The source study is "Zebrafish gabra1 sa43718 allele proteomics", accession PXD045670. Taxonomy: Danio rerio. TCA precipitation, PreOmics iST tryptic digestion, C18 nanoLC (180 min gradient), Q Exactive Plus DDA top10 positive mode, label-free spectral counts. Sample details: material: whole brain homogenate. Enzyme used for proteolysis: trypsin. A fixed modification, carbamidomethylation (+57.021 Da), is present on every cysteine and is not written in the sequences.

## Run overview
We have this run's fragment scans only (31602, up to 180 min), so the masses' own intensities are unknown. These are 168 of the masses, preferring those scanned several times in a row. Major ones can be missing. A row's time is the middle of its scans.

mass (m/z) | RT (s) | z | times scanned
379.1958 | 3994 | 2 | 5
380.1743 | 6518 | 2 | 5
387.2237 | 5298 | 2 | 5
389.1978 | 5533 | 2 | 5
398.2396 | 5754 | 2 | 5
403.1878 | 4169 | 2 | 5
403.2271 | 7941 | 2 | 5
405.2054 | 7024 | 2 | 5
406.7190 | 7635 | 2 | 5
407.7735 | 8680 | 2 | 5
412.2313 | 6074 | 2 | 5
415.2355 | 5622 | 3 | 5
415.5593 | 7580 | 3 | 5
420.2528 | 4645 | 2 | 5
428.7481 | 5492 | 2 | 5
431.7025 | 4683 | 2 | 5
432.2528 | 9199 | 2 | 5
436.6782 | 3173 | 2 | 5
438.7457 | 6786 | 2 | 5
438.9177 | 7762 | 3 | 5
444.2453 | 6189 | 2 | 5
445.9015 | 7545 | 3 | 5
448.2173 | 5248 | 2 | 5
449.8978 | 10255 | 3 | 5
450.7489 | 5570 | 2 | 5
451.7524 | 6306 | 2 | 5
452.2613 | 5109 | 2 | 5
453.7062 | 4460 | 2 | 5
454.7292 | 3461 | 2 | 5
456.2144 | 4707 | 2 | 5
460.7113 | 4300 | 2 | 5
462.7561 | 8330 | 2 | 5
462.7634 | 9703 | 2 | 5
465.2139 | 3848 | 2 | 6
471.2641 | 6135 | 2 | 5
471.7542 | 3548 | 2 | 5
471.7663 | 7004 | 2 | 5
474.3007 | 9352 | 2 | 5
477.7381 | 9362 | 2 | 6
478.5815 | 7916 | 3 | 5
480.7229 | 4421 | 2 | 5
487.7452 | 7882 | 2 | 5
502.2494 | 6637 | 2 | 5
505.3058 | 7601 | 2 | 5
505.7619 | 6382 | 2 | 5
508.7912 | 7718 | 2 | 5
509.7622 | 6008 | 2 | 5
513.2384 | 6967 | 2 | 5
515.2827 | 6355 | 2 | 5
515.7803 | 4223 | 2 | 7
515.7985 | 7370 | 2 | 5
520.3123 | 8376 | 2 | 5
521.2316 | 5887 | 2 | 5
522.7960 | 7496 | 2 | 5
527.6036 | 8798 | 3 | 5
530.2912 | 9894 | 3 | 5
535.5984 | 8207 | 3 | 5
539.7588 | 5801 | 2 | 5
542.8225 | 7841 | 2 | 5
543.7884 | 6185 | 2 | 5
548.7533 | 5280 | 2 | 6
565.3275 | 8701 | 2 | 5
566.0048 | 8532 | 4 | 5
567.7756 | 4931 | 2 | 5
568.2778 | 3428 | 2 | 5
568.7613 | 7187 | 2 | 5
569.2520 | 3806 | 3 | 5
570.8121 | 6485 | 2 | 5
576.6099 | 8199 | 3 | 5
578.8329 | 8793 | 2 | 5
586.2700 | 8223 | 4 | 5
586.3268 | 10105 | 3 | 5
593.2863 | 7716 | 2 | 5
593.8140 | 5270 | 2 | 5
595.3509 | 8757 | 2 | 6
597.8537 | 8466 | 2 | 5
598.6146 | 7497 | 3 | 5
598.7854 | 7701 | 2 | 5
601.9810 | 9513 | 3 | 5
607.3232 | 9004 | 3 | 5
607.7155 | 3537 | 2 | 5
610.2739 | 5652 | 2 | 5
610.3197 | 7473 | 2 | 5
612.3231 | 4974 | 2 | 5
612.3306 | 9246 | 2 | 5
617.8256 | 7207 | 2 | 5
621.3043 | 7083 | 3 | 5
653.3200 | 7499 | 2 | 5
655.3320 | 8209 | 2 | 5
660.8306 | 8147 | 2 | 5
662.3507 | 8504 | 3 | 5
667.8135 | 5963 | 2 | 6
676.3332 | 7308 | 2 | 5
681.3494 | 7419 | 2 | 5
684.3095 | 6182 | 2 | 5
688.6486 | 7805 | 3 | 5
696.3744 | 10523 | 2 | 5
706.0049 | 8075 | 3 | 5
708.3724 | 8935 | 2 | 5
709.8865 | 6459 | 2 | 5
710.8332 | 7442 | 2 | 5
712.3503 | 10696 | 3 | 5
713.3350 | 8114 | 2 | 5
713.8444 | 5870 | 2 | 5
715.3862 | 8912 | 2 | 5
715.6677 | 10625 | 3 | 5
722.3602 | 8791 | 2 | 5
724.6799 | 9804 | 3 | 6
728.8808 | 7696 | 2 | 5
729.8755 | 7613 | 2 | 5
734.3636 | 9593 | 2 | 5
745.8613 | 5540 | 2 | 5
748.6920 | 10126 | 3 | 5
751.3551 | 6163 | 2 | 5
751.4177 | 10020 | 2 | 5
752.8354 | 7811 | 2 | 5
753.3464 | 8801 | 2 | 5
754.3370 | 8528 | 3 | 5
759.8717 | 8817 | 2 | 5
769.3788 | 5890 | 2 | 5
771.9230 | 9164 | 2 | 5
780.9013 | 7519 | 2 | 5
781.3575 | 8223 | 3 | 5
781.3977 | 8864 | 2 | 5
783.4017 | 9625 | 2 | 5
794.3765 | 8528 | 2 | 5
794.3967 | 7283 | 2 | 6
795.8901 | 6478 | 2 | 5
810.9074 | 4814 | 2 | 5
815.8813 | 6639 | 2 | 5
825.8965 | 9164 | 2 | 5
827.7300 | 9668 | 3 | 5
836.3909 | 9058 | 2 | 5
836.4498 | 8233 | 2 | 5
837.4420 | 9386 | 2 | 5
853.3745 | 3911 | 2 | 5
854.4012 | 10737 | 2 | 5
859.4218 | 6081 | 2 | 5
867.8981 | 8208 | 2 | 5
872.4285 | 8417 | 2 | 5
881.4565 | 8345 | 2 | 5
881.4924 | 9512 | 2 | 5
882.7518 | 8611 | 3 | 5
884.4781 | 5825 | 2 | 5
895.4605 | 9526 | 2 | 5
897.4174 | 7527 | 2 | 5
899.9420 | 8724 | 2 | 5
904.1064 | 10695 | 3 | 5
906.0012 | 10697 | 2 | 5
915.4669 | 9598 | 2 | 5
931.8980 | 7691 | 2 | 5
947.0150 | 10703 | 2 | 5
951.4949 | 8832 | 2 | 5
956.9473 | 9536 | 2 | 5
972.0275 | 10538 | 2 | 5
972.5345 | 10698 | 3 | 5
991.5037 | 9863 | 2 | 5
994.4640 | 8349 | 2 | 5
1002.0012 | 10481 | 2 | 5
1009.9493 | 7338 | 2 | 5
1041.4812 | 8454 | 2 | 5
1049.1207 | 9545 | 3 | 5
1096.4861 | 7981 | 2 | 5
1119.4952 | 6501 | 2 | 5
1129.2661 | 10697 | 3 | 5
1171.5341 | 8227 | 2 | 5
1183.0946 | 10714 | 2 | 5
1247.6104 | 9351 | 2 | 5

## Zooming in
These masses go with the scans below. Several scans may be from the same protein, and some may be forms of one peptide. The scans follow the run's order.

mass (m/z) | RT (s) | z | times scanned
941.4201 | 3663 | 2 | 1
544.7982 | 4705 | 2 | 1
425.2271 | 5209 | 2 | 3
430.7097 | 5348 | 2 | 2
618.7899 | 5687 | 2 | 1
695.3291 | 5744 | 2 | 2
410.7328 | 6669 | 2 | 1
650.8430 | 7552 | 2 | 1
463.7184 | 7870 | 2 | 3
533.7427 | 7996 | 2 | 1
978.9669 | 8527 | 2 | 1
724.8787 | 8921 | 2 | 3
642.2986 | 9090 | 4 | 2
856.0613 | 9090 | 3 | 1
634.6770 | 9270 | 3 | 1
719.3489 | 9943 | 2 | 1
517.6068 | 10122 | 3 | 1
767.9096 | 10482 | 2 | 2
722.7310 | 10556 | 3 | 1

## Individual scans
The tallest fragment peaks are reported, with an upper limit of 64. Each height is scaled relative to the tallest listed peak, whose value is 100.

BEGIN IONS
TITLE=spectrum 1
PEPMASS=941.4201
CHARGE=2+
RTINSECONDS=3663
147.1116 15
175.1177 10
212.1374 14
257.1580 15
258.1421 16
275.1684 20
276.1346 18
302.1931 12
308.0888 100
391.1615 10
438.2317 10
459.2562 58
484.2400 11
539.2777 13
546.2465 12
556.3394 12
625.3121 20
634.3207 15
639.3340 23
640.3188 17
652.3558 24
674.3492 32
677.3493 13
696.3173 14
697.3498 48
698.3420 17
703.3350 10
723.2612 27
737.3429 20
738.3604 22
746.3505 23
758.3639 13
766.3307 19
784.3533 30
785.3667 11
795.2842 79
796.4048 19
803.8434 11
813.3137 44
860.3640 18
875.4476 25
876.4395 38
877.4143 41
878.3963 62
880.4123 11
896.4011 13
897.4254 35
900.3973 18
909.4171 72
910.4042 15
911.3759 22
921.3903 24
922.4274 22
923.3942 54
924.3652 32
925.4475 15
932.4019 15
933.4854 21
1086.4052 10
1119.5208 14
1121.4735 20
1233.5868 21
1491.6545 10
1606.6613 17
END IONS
Peak assignments:
* 147.11 = y1
* 275.17 = y2
* 438.23 = y3
* 539.28 = y4
* 640.32 = y5
* 697.35 = y6
* 796.40 = y7
* 1119.52 = y10
* 1233.59 = y11
* 1491.65 = y13
* 1606.66 = y14
* 803.84 = y14 2+
* 276.13 = b2
* 391.16 = b3
* 1086.41 = b9
* 257.16 = y2-H2O
* 258.14 = y2-NH3
* 212.14 = b2-CH4SO
* 1121.47 = b10-CH4SO
* 932.40 = parent-H2O 2+
Sequence: M(ox)KDEENGEHVGTTYQK - 99%
Source protein: Drebrin (dbn1, A0A8M3ALR8)

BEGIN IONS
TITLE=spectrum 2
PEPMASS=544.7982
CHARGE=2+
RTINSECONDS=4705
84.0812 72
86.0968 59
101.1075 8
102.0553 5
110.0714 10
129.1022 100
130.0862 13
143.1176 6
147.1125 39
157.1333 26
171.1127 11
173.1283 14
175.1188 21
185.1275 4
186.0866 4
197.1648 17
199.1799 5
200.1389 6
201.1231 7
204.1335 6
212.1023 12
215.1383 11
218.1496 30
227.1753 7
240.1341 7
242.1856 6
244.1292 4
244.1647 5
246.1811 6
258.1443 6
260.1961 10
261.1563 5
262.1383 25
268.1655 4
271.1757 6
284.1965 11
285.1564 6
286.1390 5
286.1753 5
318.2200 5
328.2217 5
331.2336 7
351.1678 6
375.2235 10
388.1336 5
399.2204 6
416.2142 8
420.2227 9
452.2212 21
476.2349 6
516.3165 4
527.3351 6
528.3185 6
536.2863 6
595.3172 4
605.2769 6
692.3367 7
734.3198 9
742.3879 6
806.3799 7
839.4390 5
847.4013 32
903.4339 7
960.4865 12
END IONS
Peak assignments:
* 147.11 = y1
* 218.15 = y2
* 476.23 = y4
* 605.28 = y5
* 734.32 = y6
* 847.40 = y7
* 960.49 = y8
* 242.19 = b2
* 129.10 = y1-H2O
* 130.09 = y1-NH3
* 200.14 = y2-H2O
* 201.12 = y2-NH3
* 101.11 = a1
* 536.29 = parent-NH3 2+
* 388.13 = EEE internal
* 84.08 = K-NH3 immonium
* 86.10 = L/I immonium
* 102.06 = E immonium
Sequence: KILEEEEAK - 99%
Source protein: Drebrin (dbn1, A0A8M3ALR8)

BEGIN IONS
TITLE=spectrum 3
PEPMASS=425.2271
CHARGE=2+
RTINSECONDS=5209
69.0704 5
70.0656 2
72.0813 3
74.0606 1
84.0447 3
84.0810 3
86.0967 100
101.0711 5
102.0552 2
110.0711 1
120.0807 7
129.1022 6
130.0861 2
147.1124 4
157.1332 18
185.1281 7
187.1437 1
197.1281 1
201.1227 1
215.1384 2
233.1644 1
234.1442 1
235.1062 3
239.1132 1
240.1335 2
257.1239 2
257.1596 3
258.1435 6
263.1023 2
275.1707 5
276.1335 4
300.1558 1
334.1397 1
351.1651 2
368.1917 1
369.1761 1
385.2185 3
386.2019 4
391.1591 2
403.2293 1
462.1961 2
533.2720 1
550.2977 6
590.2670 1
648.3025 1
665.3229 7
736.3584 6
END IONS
Peak assignments:
* 147.11 = y1
* 275.17 = y2
* 403.23 = y3
* 550.30 = y4
* 665.32 = y5
* 736.36 = y6
* 185.13 = b2
* 300.16 = b3
* 129.10 = y1-H2O
* 130.09 = y1-NH3
* 257.16 = y2-H2O
* 258.14 = y2-NH3
* 385.22 = y3-H2O
* 386.20 = y3-NH3
* 533.27 = y4-NH3
* 648.30 = y5-NH3
* 157.13 = a2
* 235.11 = DF-CO internal
* 257.12 = QQ internal
* 263.10 = DF internal
* 276.13 = FQ internal
* 334.14 = ADF internal
* 391.16 = DFQ internal
* 462.20 = ADFQ internal
* 84.04 = Q-NH3 immonium
* 84.08 = K-NH3 immonium
* 86.10 = L/I immonium
* 101.07 = Q immonium
* 120.08 = F immonium
Sequence: IADFQQK - 99%
Source protein: NADH dehydrogenase [ubiquinone] flavoprotein 1, mitochondrial (ndufv1, Q6AZA2)

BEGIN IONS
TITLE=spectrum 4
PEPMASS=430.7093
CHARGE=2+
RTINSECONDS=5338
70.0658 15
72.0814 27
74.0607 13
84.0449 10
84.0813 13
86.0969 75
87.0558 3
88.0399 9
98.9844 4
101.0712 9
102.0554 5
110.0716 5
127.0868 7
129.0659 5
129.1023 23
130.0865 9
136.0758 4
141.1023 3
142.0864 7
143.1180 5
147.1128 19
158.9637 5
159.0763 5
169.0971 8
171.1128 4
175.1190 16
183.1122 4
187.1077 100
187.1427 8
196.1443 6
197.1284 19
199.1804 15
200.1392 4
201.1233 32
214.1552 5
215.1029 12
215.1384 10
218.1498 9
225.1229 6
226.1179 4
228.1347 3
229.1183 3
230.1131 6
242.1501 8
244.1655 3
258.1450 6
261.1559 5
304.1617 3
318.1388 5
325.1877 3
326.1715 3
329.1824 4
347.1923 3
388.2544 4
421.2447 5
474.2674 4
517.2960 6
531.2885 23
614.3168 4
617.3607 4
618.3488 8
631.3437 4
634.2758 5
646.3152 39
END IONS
Peak assignments:
* 175.12 = y1
* 304.16 = y2
* 474.27 = y4
* 531.29 = y5
* 646.32 = y6
* 215.10 = b2
* 88.04 = a1
* 187.11 = a2
* 143.12 = GI-CO internal
* 171.11 = GI internal
* 228.13 = GGI internal
* 72.08 = V immonium
* 84.04 = E-H2O immonium
* 86.10 = L/I immonium
* 102.06 = E immonium
Sequence: DVDGGIER - 99%
Source protein: Coronin (coro1b, A7MD67)

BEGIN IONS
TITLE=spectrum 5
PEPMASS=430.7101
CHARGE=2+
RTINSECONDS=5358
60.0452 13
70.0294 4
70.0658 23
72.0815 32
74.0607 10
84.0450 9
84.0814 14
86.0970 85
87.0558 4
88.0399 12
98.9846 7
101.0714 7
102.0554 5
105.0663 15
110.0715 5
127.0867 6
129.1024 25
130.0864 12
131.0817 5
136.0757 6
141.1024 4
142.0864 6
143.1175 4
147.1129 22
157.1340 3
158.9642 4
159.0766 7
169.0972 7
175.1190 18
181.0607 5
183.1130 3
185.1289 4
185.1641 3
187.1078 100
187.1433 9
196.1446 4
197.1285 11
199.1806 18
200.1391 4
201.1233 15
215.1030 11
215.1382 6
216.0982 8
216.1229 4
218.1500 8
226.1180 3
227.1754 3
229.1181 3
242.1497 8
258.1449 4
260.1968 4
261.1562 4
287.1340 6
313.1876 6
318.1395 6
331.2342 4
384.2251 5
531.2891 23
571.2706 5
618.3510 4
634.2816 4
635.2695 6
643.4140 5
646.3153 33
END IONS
Same precursor as scan 4 and at about the same time. Shared peaks include that scan's b2, y1, y5 and y6.
Peak assignments:
* 175.12 = y1
* 531.29 = y5
* 646.32 = y6
* 215.10 = b2
* 287.13 = y2-NH3
* 88.04 = a1
* 187.11 = a2
* 72.08 = V immonium
* 84.05 = E-H2O immonium
* 86.10 = L/I immonium
* 102.06 = E immonium
Sequence: DVDGGIER - 90%
Source protein: Coronin (coro1b, A7MD67)

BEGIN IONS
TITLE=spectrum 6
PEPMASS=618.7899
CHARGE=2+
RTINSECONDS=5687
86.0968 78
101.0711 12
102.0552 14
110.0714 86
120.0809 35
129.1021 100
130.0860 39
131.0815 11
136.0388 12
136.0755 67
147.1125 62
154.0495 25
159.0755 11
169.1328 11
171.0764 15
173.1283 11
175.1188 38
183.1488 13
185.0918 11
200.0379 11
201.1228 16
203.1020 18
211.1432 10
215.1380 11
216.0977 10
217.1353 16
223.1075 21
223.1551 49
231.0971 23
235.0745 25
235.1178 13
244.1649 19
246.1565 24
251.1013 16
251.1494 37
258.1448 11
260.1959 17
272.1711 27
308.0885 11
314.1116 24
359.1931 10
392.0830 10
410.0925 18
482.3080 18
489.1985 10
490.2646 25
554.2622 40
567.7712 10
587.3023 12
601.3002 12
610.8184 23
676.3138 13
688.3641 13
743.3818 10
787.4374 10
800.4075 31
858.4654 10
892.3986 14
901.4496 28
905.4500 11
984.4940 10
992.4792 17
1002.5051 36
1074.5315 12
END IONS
Peak assignments:
* 175.12 = y1
* 272.17 = y2
* 482.31 = y4
* 743.38 = y6
* 800.41 = y7
* 901.45 = y8
* 1002.51 = y9
* 235.07 = b2
* 984.49 = y9-H2O
* 171.08 = b2-CH4SO
* 86.10 = L/I immonium
Sequence: SM(ox)TTGCTPIPR - 99%
Source protein: Drebrin (dbn1, A0A8M3ALR8)

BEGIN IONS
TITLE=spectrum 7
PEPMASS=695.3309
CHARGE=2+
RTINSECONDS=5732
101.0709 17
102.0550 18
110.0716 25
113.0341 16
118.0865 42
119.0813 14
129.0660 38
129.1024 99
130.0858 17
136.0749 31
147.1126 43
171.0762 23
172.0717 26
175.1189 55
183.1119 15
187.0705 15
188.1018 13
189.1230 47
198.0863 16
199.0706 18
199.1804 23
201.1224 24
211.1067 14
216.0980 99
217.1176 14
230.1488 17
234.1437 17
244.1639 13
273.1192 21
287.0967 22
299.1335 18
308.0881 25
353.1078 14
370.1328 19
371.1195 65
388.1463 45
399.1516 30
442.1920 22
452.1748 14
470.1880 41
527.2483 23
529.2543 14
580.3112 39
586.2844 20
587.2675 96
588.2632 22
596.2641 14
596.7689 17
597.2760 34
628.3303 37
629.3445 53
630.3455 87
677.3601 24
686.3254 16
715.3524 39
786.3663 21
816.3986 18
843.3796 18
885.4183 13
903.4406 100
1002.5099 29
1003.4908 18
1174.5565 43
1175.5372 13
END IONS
Peak assignments:
* 175.12 = y1
* 216.10 = b2
* 273.12 = b3
* 388.15 = b4
* 588.26 = b6
* 198.09 = b2-H2O
* 199.07 = b2-NH3
* 370.13 = b4-H2O
* 371.12 = b4-NH3
* 188.10 = a2
* 686.33 = parent-H2O 2+
* 442.19 = PENT internal
* 102.06 = E immonium
Sequence: NTGDLSVSPENTR - 65%
Source protein: Complement C4-B (c4b, A0AB13A3K7), if the peptide is right

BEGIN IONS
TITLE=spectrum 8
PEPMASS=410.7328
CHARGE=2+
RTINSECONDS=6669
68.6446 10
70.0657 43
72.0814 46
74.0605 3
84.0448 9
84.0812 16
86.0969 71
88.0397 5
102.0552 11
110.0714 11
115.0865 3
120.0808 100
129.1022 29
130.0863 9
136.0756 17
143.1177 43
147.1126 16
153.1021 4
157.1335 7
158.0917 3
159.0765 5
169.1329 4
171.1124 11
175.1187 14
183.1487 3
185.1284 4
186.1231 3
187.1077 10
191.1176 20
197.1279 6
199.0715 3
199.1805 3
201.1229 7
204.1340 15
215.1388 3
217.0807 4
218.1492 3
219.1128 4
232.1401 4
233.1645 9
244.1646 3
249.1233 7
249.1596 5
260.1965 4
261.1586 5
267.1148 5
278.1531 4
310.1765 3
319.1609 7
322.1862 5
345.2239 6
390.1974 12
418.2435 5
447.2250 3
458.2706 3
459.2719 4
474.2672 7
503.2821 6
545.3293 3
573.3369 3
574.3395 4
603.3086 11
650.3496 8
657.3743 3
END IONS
Peak assignments:
* 147.11 = y1
* 204.13 = y2
* 319.16 = y3
* 390.20 = y4
* 503.28 = y5
* 650.35 = y6
* 171.11 = b2
* 129.10 = y1-H2O
* 130.09 = y1-NH3
* 186.12 = y2-H2O
* 187.11 = y2-NH3
* 153.10 = b2-H2O
* 143.12 = a2
* 157.13 = LA-CO internal
* 185.13 = LA internal
* 233.16 = FL-CO internal
* 261.16 = FL internal
* 447.23 = FLAD internal
* 72.08 = V immonium
* 84.08 = K-NH3 immonium
* 86.10 = L/I immonium
* 88.04 = D immonium
* 120.08 = F immonium
Sequence: AVFLADGK - 99%
Source protein: Coronin (coro1b, A7MD67)

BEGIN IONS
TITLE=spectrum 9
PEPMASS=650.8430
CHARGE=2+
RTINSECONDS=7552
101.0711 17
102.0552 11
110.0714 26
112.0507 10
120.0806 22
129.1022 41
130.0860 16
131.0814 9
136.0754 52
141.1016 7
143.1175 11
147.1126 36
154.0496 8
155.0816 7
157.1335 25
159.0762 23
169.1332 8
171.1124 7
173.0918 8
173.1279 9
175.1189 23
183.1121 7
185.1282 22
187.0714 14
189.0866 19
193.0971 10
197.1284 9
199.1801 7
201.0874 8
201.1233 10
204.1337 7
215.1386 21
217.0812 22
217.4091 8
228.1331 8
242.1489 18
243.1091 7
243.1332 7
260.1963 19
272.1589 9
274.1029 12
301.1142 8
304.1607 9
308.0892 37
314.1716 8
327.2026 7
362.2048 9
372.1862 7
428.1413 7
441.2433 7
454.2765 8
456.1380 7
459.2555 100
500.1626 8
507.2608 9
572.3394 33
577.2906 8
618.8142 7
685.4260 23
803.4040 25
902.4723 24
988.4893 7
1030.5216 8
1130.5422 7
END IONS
Peak assignments:
* 147.11 = y1
* 204.13 = y2
* 362.20 = y4
* 459.26 = y5
* 572.34 = y6
* 685.43 = y7
* 217.08 = b2
* 274.10 = b3
* 129.10 = y1-H2O
* 130.09 = y1-NH3
* 441.24 = y5-H2O
* 500.16 = b5-NH3
* 189.09 = a2
* 301.11 = GEN internal
* 327.20 = NVI internal
* 102.06 = E immonium
Sequence: SEGENVILPGTGK - 99%
Source protein: Coatomer subunit delta (arcn1a, Q7ZW27)

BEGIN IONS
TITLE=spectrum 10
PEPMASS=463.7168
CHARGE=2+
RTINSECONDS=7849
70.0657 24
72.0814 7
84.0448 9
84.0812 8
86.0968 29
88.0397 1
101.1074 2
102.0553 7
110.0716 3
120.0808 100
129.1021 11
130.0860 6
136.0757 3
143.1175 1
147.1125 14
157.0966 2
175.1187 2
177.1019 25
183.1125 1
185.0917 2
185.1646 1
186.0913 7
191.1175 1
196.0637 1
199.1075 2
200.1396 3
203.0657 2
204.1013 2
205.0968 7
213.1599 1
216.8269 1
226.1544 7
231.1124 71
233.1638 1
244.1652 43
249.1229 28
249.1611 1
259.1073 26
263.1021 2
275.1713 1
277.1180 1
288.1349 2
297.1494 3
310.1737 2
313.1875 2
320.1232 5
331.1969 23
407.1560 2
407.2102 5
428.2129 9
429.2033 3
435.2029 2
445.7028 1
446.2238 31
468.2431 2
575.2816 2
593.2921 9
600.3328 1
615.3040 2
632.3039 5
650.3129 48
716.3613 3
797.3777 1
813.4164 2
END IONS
Peak assignments:
* 147.11 = y1
* 244.17 = y2
* 331.20 = y3
* 446.22 = y4
* 593.29 = y5
* 297.15 = y5 2+
* 650.31 = y6
* 797.38 = y7
* 277.12 = b2
* 129.10 = y1-H2O
* 130.09 = y1-NH3
* 226.15 = y2-H2O
* 313.19 = y3-H2O
* 428.21 = y4-H2O
* 575.28 = y5-H2O
* 632.30 = y6-H2O
* 259.11 = b2-H2O
* 102.06 = a1
* 249.12 = a2
* 157.10 = SP-CO internal
* 177.10 = FG-CO internal
* 185.09 = SP internal
* 203.07 = DS internal
* 205.10 = FG internal
* 263.10 = FD internal
* 320.12 = GFD internal
* 407.16 = GFDS internal
* 70.07 = P immonium
* 84.04 = E-H2O immonium
* 84.08 = K-NH3 immonium
* 88.04 = D immonium
* 101.11 = K immonium
* 120.08 = F immonium
Sequence: EFGFDSPK - 99%
Source protein: Drebrin (dbn1, A0A8M3ALR8)

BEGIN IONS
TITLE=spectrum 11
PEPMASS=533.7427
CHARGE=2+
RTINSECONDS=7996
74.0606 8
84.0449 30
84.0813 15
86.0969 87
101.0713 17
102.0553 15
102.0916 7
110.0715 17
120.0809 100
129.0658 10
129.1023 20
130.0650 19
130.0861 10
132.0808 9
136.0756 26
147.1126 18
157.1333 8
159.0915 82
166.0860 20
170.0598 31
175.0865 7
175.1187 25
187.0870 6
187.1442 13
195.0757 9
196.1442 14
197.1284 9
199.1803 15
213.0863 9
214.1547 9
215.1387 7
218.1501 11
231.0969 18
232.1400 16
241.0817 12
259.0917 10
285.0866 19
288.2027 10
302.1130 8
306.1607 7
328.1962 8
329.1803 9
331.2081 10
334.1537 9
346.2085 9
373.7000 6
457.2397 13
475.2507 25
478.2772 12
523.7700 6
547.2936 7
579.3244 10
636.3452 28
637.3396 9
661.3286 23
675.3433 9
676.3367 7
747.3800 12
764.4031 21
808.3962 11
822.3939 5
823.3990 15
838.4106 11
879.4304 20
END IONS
Peak assignments:
* 147.11 = y1
* 218.15 = y2
* 346.21 = y3
* 475.25 = y4
* 661.33 = y5
* 808.40 = y6
* 259.09 = b2
* 129.10 = y1-H2O
* 130.09 = y1-NH3
* 328.20 = y3-H2O
* 329.18 = y3-NH3
* 457.24 = y4-H2O
* 241.08 = b2-H2O
* 102.06 = a1
* 231.10 = a2
* 84.04 = E-H2O immonium
* 84.08 = K-NH3 immonium
* 101.07 = Q immonium
* 120.08 = F immonium
* 159.09 = W immonium
Sequence: EEFWEQAK - 90%
Source protein: Drebrin (dbn1, A0A8M3ALR8)
Probable co-eluting peptide: WDQGTFVGR/2 at m/z 533.26, with y1 175.12, y2 232.14, b2 302.11, y3 331.21, y4 478.28, y5 579.32, y6 636.35, y7 764.40, y8 879.43

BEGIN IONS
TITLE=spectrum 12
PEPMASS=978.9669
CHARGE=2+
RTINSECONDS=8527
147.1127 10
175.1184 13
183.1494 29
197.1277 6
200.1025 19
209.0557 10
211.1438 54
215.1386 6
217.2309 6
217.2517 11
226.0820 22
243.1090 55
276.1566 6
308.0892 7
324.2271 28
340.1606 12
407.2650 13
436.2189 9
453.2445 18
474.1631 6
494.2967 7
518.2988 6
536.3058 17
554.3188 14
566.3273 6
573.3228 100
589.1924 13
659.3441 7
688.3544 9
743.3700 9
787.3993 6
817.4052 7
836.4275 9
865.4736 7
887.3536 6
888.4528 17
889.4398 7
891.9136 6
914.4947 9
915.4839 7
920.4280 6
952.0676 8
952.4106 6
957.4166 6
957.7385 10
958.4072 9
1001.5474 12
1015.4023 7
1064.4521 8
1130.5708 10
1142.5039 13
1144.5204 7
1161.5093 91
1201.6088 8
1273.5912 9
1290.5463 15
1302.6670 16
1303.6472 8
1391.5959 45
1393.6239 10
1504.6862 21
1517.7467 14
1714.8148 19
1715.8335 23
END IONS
Peak assignments:
* 147.11 = y1
* 276.16 = y2
* 573.32 = y5
* 688.35 = y6
* 1064.45 = y9
* 1161.51 = y10
* 1290.55 = y11
* 1391.60 = y12
* 1504.69 = y13
* 1714.81 = y15
* 243.11 = b2
* 340.16 = b3
* 453.24 = b4
* 566.33 = b5
* 226.08 = b2-NH3
* 436.22 = b4-NH3
* 183.15 = PL-CO internal
* 197.13 = IT-H2O internal
* 211.14 = PL internal
* 215.14 = IT internal
* 324.23 = PLI internal
* 474.16 = EPSC internal
* 554.32 = PLITE internal
* 589.19 = PSCED internal
Sequence: NQPLITEPSCEDPSLEK - 99%
Source protein: Drebrin (dbn1, A0A8M3ALR8)
Probable co-eluting peptide: AQLQSQTAEITQLQNER/2 at m/z 979.50, with y1 175.12, b2 200.10, y5 659.34, y6 787.40, y7 888.45, y9 1130.57, y10 1201.61, y11 1302.67, y13 1517.75

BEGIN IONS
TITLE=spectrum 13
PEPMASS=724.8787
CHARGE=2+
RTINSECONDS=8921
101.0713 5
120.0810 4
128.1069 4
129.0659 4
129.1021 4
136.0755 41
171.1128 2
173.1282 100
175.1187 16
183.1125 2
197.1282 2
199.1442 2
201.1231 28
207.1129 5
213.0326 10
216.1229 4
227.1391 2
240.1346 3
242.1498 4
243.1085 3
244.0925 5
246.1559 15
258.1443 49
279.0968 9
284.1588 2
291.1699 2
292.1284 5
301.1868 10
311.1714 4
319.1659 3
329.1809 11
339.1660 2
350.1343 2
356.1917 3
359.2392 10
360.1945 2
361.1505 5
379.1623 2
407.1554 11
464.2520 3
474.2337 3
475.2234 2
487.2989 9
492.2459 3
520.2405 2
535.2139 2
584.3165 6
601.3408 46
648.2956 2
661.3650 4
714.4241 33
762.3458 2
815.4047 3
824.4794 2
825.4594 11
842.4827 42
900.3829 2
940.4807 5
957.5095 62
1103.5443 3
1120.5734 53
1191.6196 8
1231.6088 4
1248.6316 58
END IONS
Peak assignments:
* 175.12 = y1
* 246.16 = y2
* 359.24 = y3
* 487.30 = y4
* 601.34 = y5
* 714.42 = y6
* 842.48 = y7
* 957.51 = y8
* 1120.57 = y9
* 1191.62 = y10
* 1248.63 = y11
* 201.12 = b2
* 258.14 = b3
* 329.18 = b4
* 492.25 = b5
* 584.32 = y5-NH3
* 825.46 = y7-NH3
* 940.48 = y8-NH3
* 1103.54 = y9-NH3
* 1231.61 = y11-NH3
* 183.11 = b2-H2O
* 240.13 = b3-H2O
* 311.17 = b4-H2O
* 474.23 = b5-H2O
* 173.13 = a2
* 301.19 = a4
* 464.25 = a5
* 129.07 = GA internal
* 171.11 = IG internal
* 242.15 = QI internal
* 243.11 = NQ internal
* 244.09 = DQ internal
* 279.10 = YD internal
* 292.13 = GAY internal
* 350.13 = AYD internal
* 356.19 = QIN internal
* 407.16 = YDQ internal
* 520.24 = YDQI internal
* 101.07 = Q immonium
* 136.08 = Y immonium
Sequence: SIGAYDQINQLAR - 99%
Source protein: Otospiralin (otos, A0A286Y9F3)

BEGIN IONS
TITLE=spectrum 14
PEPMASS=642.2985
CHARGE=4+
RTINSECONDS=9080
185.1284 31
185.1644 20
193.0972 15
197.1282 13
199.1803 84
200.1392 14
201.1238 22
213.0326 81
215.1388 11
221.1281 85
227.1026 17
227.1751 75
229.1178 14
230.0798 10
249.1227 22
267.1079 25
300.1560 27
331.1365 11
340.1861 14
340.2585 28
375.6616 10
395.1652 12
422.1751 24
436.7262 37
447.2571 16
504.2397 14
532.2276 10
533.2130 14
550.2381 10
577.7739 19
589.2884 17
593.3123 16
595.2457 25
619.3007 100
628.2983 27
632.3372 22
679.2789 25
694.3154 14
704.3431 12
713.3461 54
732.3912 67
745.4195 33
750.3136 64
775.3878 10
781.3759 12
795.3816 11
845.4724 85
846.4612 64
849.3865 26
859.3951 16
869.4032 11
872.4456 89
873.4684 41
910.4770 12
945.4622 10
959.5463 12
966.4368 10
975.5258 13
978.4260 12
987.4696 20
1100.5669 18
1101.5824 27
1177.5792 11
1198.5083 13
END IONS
Peak assignments:
* 422.18 = y3
* 550.24 = y4
* 679.28 = y5
* 750.31 = y6
* 375.66 = y6 2+
* 849.39 = y7
* 978.43 = y8
* 1198.51 = y10
* 249.12 = b2
* 869.40 = b7
* 577.77 = b10 2+
* 628.30 = b11 2+
* 713.35 = b13 2+
* 859.40 = b15 2+
* 267.11 = y2-H2O
* 532.23 = y4-H2O
* 533.21 = y4-NH3
* 331.14 = y5-H2O 2+
* 704.34 = b13-H2O 2+
* 221.13 = a2
* 300.16 = EVA internal
* 395.17 = EQH internal
Sequence: TFFAHQHLGDTLGYEVAEQHEH - 99%
Source protein: Otospiralin (otos, A0A286Y9F3)

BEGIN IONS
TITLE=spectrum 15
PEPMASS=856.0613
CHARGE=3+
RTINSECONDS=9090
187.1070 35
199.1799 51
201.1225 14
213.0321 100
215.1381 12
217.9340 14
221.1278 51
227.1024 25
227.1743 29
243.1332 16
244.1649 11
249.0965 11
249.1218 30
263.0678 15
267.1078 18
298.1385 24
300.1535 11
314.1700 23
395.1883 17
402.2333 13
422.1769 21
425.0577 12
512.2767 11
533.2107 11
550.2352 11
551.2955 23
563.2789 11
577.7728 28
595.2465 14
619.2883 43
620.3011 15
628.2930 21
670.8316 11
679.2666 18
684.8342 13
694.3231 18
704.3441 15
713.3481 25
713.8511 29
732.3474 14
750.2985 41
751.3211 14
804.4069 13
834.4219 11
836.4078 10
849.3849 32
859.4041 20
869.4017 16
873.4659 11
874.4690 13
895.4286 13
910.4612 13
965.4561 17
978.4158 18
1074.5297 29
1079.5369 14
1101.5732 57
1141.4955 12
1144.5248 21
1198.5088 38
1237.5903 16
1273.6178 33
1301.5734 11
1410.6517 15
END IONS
Same neutral mass as scan 14, in a different charge state and at about the same time. The peaks in common include scan 14's b13 2+, b15 2+, y3, y4, y5, y7, y8 and y10.
Peak assignments:
* 422.18 = y3
* 550.24 = y4
* 679.27 = y5
* 849.38 = y7
* 978.42 = y8
* 1141.50 = y9
* 1198.51 = y10
* 249.12 = b2
* 732.35 = b6
* 869.40 = b7
* 577.77 = b10 2+
* 628.29 = b11 2+
* 684.83 = b12 2+
* 713.35 = b13 2+
* 859.40 = b15 2+
* 267.11 = y2-H2O
* 533.21 = y4-NH3
* 965.46 = b8-NH3
* 1237.59 = b11-H2O
* 619.29 = b11-H2O 2+
* 704.34 = b13-H2O 2+
* 221.13 = a2
* 300.15 = EVA internal
* 713.85 = b13 2+ 13C
Sequence: TFFAHQHLGDTLGYEVAEQHEH - 99%
Source protein: Otospiralin (otos, A0A286Y9F3)

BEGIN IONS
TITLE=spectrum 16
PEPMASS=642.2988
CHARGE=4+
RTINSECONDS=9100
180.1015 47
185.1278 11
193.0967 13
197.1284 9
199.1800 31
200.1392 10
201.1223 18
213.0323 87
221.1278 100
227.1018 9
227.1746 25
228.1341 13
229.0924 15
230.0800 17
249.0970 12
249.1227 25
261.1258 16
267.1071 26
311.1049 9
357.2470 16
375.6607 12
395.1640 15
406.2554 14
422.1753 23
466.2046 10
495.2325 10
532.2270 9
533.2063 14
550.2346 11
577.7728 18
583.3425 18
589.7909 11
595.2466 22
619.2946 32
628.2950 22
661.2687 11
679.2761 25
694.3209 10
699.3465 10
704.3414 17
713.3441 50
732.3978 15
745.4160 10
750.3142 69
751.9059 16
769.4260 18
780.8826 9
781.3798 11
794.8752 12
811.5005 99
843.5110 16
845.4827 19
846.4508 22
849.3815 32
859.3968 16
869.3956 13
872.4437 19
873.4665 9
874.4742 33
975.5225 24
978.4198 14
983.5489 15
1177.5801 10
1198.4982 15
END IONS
The same precursor as scan 14 and at about the same time. The peaks in common include that scan's y3, y4, y5, y6, y6 2+, y7, y8 and y10.
Peak assignments:
* 422.18 = y3
* 550.23 = y4
* 679.28 = y5
* 750.31 = y6
* 375.66 = y6 2+
* 849.38 = y7
* 978.42 = y8
* 1198.50 = y10
* 249.12 = b2
* 869.40 = b7
* 577.77 = b10 2+
* 628.30 = b11 2+
* 713.34 = b13 2+
* 794.88 = b14 2+
* 859.40 = b15 2+
* 267.11 = y2-H2O
* 532.23 = y4-H2O
* 533.21 = y4-NH3
* 661.27 = y5-H2O
* 619.29 = b11-H2O 2+
* 704.34 = b13-H2O 2+
* 221.13 = a2
* 395.16 = EQH internal
* 466.20 = AEQH internal
Sequence: TFFAHQHLGDTLGYEVAEQHEH - 99%
Source protein: Otospiralin (otos, A0A286Y9F3)

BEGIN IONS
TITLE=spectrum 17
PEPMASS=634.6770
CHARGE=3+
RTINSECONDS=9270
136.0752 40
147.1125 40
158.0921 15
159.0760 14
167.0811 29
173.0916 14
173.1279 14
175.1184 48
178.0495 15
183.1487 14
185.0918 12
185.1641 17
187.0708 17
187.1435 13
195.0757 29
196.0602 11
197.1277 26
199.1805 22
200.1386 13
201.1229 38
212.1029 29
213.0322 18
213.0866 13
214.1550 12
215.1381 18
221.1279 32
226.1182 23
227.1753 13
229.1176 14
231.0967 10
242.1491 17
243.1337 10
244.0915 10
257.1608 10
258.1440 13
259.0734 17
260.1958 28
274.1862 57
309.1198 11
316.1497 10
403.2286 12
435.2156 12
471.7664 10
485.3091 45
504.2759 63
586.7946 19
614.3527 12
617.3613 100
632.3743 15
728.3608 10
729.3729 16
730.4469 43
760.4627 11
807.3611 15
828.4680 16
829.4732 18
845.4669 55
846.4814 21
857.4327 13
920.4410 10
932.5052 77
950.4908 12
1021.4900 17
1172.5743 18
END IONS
Peak assignments:
* 175.12 = y1
* 274.19 = y2
* 403.23 = y3
* 504.28 = y4
* 617.36 = y5
* 730.45 = y6
* 845.47 = y7
* 932.51 = y8
* 485.31 = b4
* 614.35 = b5
* 729.37 = b6
* 857.43 = b7
* 1172.57 = b10
* 586.79 = b10 2+
* 158.09 = y1-NH3
* 257.16 = y2-NH3
* 173.13 = LS-CO internal
* 187.14 = LT-CO internal
* 197.13 = LT-H2O internal
* 199.18 = IL-CO internal
* 201.12 = LS internal
* 213.09 = TE-H2O internal
* 214.16 = QL-CO internal
* 215.14 = LT internal
* 227.18 = IL internal
* 229.12 = DI internal
* 231.10 = TE internal
* 242.15 = QL internal
* 244.09 = DQ internal
* 258.14 = KE internal
* 316.15 = LSD internal
Sequence: VKKEEDQLSDILTEVR - 99%
Source protein: Coronin (coro1b, A7MD67)

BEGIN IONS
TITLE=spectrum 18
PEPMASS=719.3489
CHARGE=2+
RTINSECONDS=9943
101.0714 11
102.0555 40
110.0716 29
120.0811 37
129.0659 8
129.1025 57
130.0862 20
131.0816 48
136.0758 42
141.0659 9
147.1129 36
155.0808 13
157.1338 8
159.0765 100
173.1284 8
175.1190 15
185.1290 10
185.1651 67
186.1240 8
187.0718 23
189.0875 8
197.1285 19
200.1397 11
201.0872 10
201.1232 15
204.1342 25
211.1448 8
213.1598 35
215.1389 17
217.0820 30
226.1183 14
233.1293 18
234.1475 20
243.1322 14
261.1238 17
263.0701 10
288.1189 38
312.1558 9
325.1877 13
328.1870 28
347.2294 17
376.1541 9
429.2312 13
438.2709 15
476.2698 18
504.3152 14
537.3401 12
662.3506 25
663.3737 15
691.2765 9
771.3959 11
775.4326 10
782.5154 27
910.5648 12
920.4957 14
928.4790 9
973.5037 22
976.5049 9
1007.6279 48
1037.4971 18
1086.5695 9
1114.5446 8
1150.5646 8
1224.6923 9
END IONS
Peak assignments:
* 147.11 = y1
* 234.15 = y2
* 347.23 = y3
* 476.27 = y4
* 662.35 = y5
* 775.43 = y6
* 1037.50 = y8
* 159.08 = b2
* 288.12 = b3
* 129.10 = y1-H2O
* 130.09 = y1-NH3
* 973.50 = y8-CH4SO
* 141.07 = b2-H2O
* 131.08 = a2
* 376.15 = IDM(ox) internal
* 102.06 = E immonium
Sequence: SAEIDM(ox)IWEISK - 99%
Source protein: NADH dehydrogenase [ubiquinone] flavoprotein 1, mitochondrial (ndufv1, Q6AZA2)
Probable co-eluting peptide: VLDTPGAPLNLVVK/2 at m/z 718.43, with b2 213.16, b3 328.19, b4 429.23, y7 782.52, y10 1007.63

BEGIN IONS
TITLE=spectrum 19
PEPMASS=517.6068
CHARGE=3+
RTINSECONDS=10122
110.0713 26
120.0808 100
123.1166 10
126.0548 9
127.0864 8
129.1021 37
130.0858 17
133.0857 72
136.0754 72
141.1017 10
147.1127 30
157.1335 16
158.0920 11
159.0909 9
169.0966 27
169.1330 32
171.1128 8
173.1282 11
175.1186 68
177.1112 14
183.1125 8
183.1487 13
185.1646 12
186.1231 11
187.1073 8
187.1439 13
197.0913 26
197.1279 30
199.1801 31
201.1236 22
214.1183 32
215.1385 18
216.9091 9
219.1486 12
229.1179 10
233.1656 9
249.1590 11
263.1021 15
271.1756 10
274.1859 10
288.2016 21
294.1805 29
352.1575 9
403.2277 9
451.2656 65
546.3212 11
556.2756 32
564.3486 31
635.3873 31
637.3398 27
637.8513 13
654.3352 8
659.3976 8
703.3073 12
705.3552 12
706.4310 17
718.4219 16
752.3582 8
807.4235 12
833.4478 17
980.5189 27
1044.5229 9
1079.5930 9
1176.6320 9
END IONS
Peak assignments:
* 175.12 = y1
* 288.20 = y2
* 451.27 = y3
* 564.35 = y4
* 635.39 = y5
* 1044.52 = y8
* 214.12 = b2
* 158.09 = y1-NH3
* 271.18 = y2-NH3
* 718.42 = y6-CH4SO
* 833.45 = y7-CH4SO
* 980.52 = y8-CH4SO
* 1079.59 = y9-CH4SO
* 1176.63 = y10-CH4SO
* 197.09 = b2-NH3
* 637.34 = b6-NH3
* 752.36 = b7-NH3
* 186.12 = a2
* 294.18 = PPV internal
* 556.28 = PPVFD internal
* 703.31 = PPVFDM(ox) internal
* 120.08 = F immonium
* 136.08 = Y immonium
Sequence: VNPPVFDM(ox)ALYLR - 99%
Source protein: Profilin (pfn1, E7F0A1)

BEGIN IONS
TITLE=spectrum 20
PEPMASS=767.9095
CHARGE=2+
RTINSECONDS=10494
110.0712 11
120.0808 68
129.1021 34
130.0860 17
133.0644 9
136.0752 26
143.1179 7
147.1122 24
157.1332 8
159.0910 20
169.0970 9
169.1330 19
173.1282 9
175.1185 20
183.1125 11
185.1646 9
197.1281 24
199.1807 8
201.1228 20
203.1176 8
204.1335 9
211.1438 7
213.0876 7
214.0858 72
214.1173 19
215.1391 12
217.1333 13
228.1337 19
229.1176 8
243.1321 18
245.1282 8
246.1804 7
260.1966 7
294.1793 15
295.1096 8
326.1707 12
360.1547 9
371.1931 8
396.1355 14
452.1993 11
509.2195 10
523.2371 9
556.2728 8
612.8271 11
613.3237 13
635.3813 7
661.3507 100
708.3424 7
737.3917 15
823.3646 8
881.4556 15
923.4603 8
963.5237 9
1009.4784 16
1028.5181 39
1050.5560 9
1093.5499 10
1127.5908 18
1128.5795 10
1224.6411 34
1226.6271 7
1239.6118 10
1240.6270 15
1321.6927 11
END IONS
Relative to scan 19, this peptide measures about 15.99 Da lighter. Shared peaks include scan 19's b2, y1 and y5. Moved by the same mass: that scan's y8 to 1028.52.
Peak assignments:
* 175.12 = y1
* 635.38 = y5
* 881.46 = y7
* 1028.52 = y8
* 1127.59 = y9
* 1224.64 = y10
* 612.83 = y10 2+
* 1321.69 = y11
* 661.35 = y11 2+
* 214.12 = b2
* 294.18 = PPV internal
* 556.27 = PPVFD internal
* 120.08 = F immonium
* 136.08 = Y immonium
* 613.32 = y10 2+ 13C
Sequence: VNPPVFDMALYLR - 99%
Source protein: Profilin (pfn1, E7F0A1)

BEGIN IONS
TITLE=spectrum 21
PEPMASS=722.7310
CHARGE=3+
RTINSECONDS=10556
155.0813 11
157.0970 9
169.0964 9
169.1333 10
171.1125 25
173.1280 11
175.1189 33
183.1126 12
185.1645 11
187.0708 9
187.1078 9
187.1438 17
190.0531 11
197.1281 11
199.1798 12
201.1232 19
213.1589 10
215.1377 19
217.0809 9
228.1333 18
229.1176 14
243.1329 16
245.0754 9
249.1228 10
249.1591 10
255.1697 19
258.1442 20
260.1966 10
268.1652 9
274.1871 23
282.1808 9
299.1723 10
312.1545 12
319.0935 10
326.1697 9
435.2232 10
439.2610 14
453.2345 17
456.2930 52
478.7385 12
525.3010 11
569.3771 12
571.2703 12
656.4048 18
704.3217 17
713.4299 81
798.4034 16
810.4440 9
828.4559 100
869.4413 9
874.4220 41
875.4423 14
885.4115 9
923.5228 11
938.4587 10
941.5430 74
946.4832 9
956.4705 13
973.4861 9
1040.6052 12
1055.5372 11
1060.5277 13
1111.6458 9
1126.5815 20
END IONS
Peak assignments:
* 175.12 = y1
* 456.29 = y4
* 569.38 = y5
* 656.40 = y6
* 713.43 = y7
* 828.46 = y8
* 941.54 = y9
* 1040.61 = y10
* 1111.65 = y11
* 171.11 = b2
* 258.14 = b3
* 525.30 = b6
* 1055.54 = b11
* 1126.58 = b12
* 439.26 = y4-NH3
* 810.44 = y8-H2O
* 923.52 = y9-H2O
* 155.08 = PG internal
* 169.10 = PA internal
* 173.13 = IS-CO internal
* 183.11 = IS-H2O internal
* 185.16 = VL-CO internal
* 187.11 = VS internal
* 201.12 = IS internal
* 213.16 = VL internal
* 217.08 = TD internal
* 228.13 = VQ internal
* 229.12 = LD internal
* 268.17 = PGI internal
* 282.18 = LPA internal
* 299.17 = VQA internal
* 571.27 = PGISTD internal
Sequence: AVSPGISTDVQAVLDGSLPALR - 90% or AVSPGISTDQVAVLDGSLPALR - 5%
Source protein: NAD(+) hydrolase SARM1 (sarm1, F1QWA8)

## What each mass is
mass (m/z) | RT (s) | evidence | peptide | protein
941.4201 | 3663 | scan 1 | M(ox)KDEENGEHVGTTYQK | dbn1
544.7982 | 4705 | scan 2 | KILEEEEAK | dbn1
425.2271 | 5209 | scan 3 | IADFQQK | ndufv1
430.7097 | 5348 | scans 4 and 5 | DVDGGIER | coro1b
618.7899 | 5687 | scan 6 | SM(ox)TTGCTPIPR | dbn1
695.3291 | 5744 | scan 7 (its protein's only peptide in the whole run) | NTGDLSVSPENTR (uncertain) | c4b, if the peptide is right (rests on one peptide)
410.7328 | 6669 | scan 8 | AVFLADGK | coro1b
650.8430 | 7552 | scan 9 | SEGENVILPGTGK | arcn1a
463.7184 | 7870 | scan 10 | EFGFDSPK | dbn1
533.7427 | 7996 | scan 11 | EEFWEQAK | dbn1
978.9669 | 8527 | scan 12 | NQPLITEPSCEDPSLEK | dbn1
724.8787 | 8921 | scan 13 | SIGAYDQINQLAR | otos
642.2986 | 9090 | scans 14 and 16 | TFFAHQHLGDTLGYEVAEQHEH | otos
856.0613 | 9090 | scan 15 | TFFAHQHLGDTLGYEVAEQHEH | otos
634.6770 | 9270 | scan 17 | VKKEEDQLSDILTEVR | coro1b
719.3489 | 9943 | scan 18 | SAEIDM(ox)IWEISK | ndufv1
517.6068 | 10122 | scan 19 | VNPPVFDM(ox)ALYLR | pfn1
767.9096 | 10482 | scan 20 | VNPPVFDMALYLR | pfn1
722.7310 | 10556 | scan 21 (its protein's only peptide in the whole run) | AVSPGISTDVQAVLDGSLPALR | sarm1 (rests on one peptide)

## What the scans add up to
- Scans 1, 2, 6, 10, 11 and 12: 6 peptides of Drebrin (dbn1, A0A8M3ALR8). These scans cover residues 154-169, 182-189, 242-250, 255-271, 361-371 and 385-392 of its 588 residues.
- Scans 3 and 18: 2 peptides of NADH dehydrogenase [ubiquinone] flavoprotein 1, mitochondrial (ndufv1, Q6AZA2). These scans cover residues 437-448 and 481-487 of its 492 residues.
- Scans 4, 5, 8 and 17: 3 peptides of Coronin (coro1b, A7MD67). These scans cover residues 227-234 and 448-471 of its 499 residues.
- Scans 13, 14, 15 and 16: 2 peptides of Otospiralin (otos, A0A286Y9F3). These scans cover residues 56-90 of its 90 residues.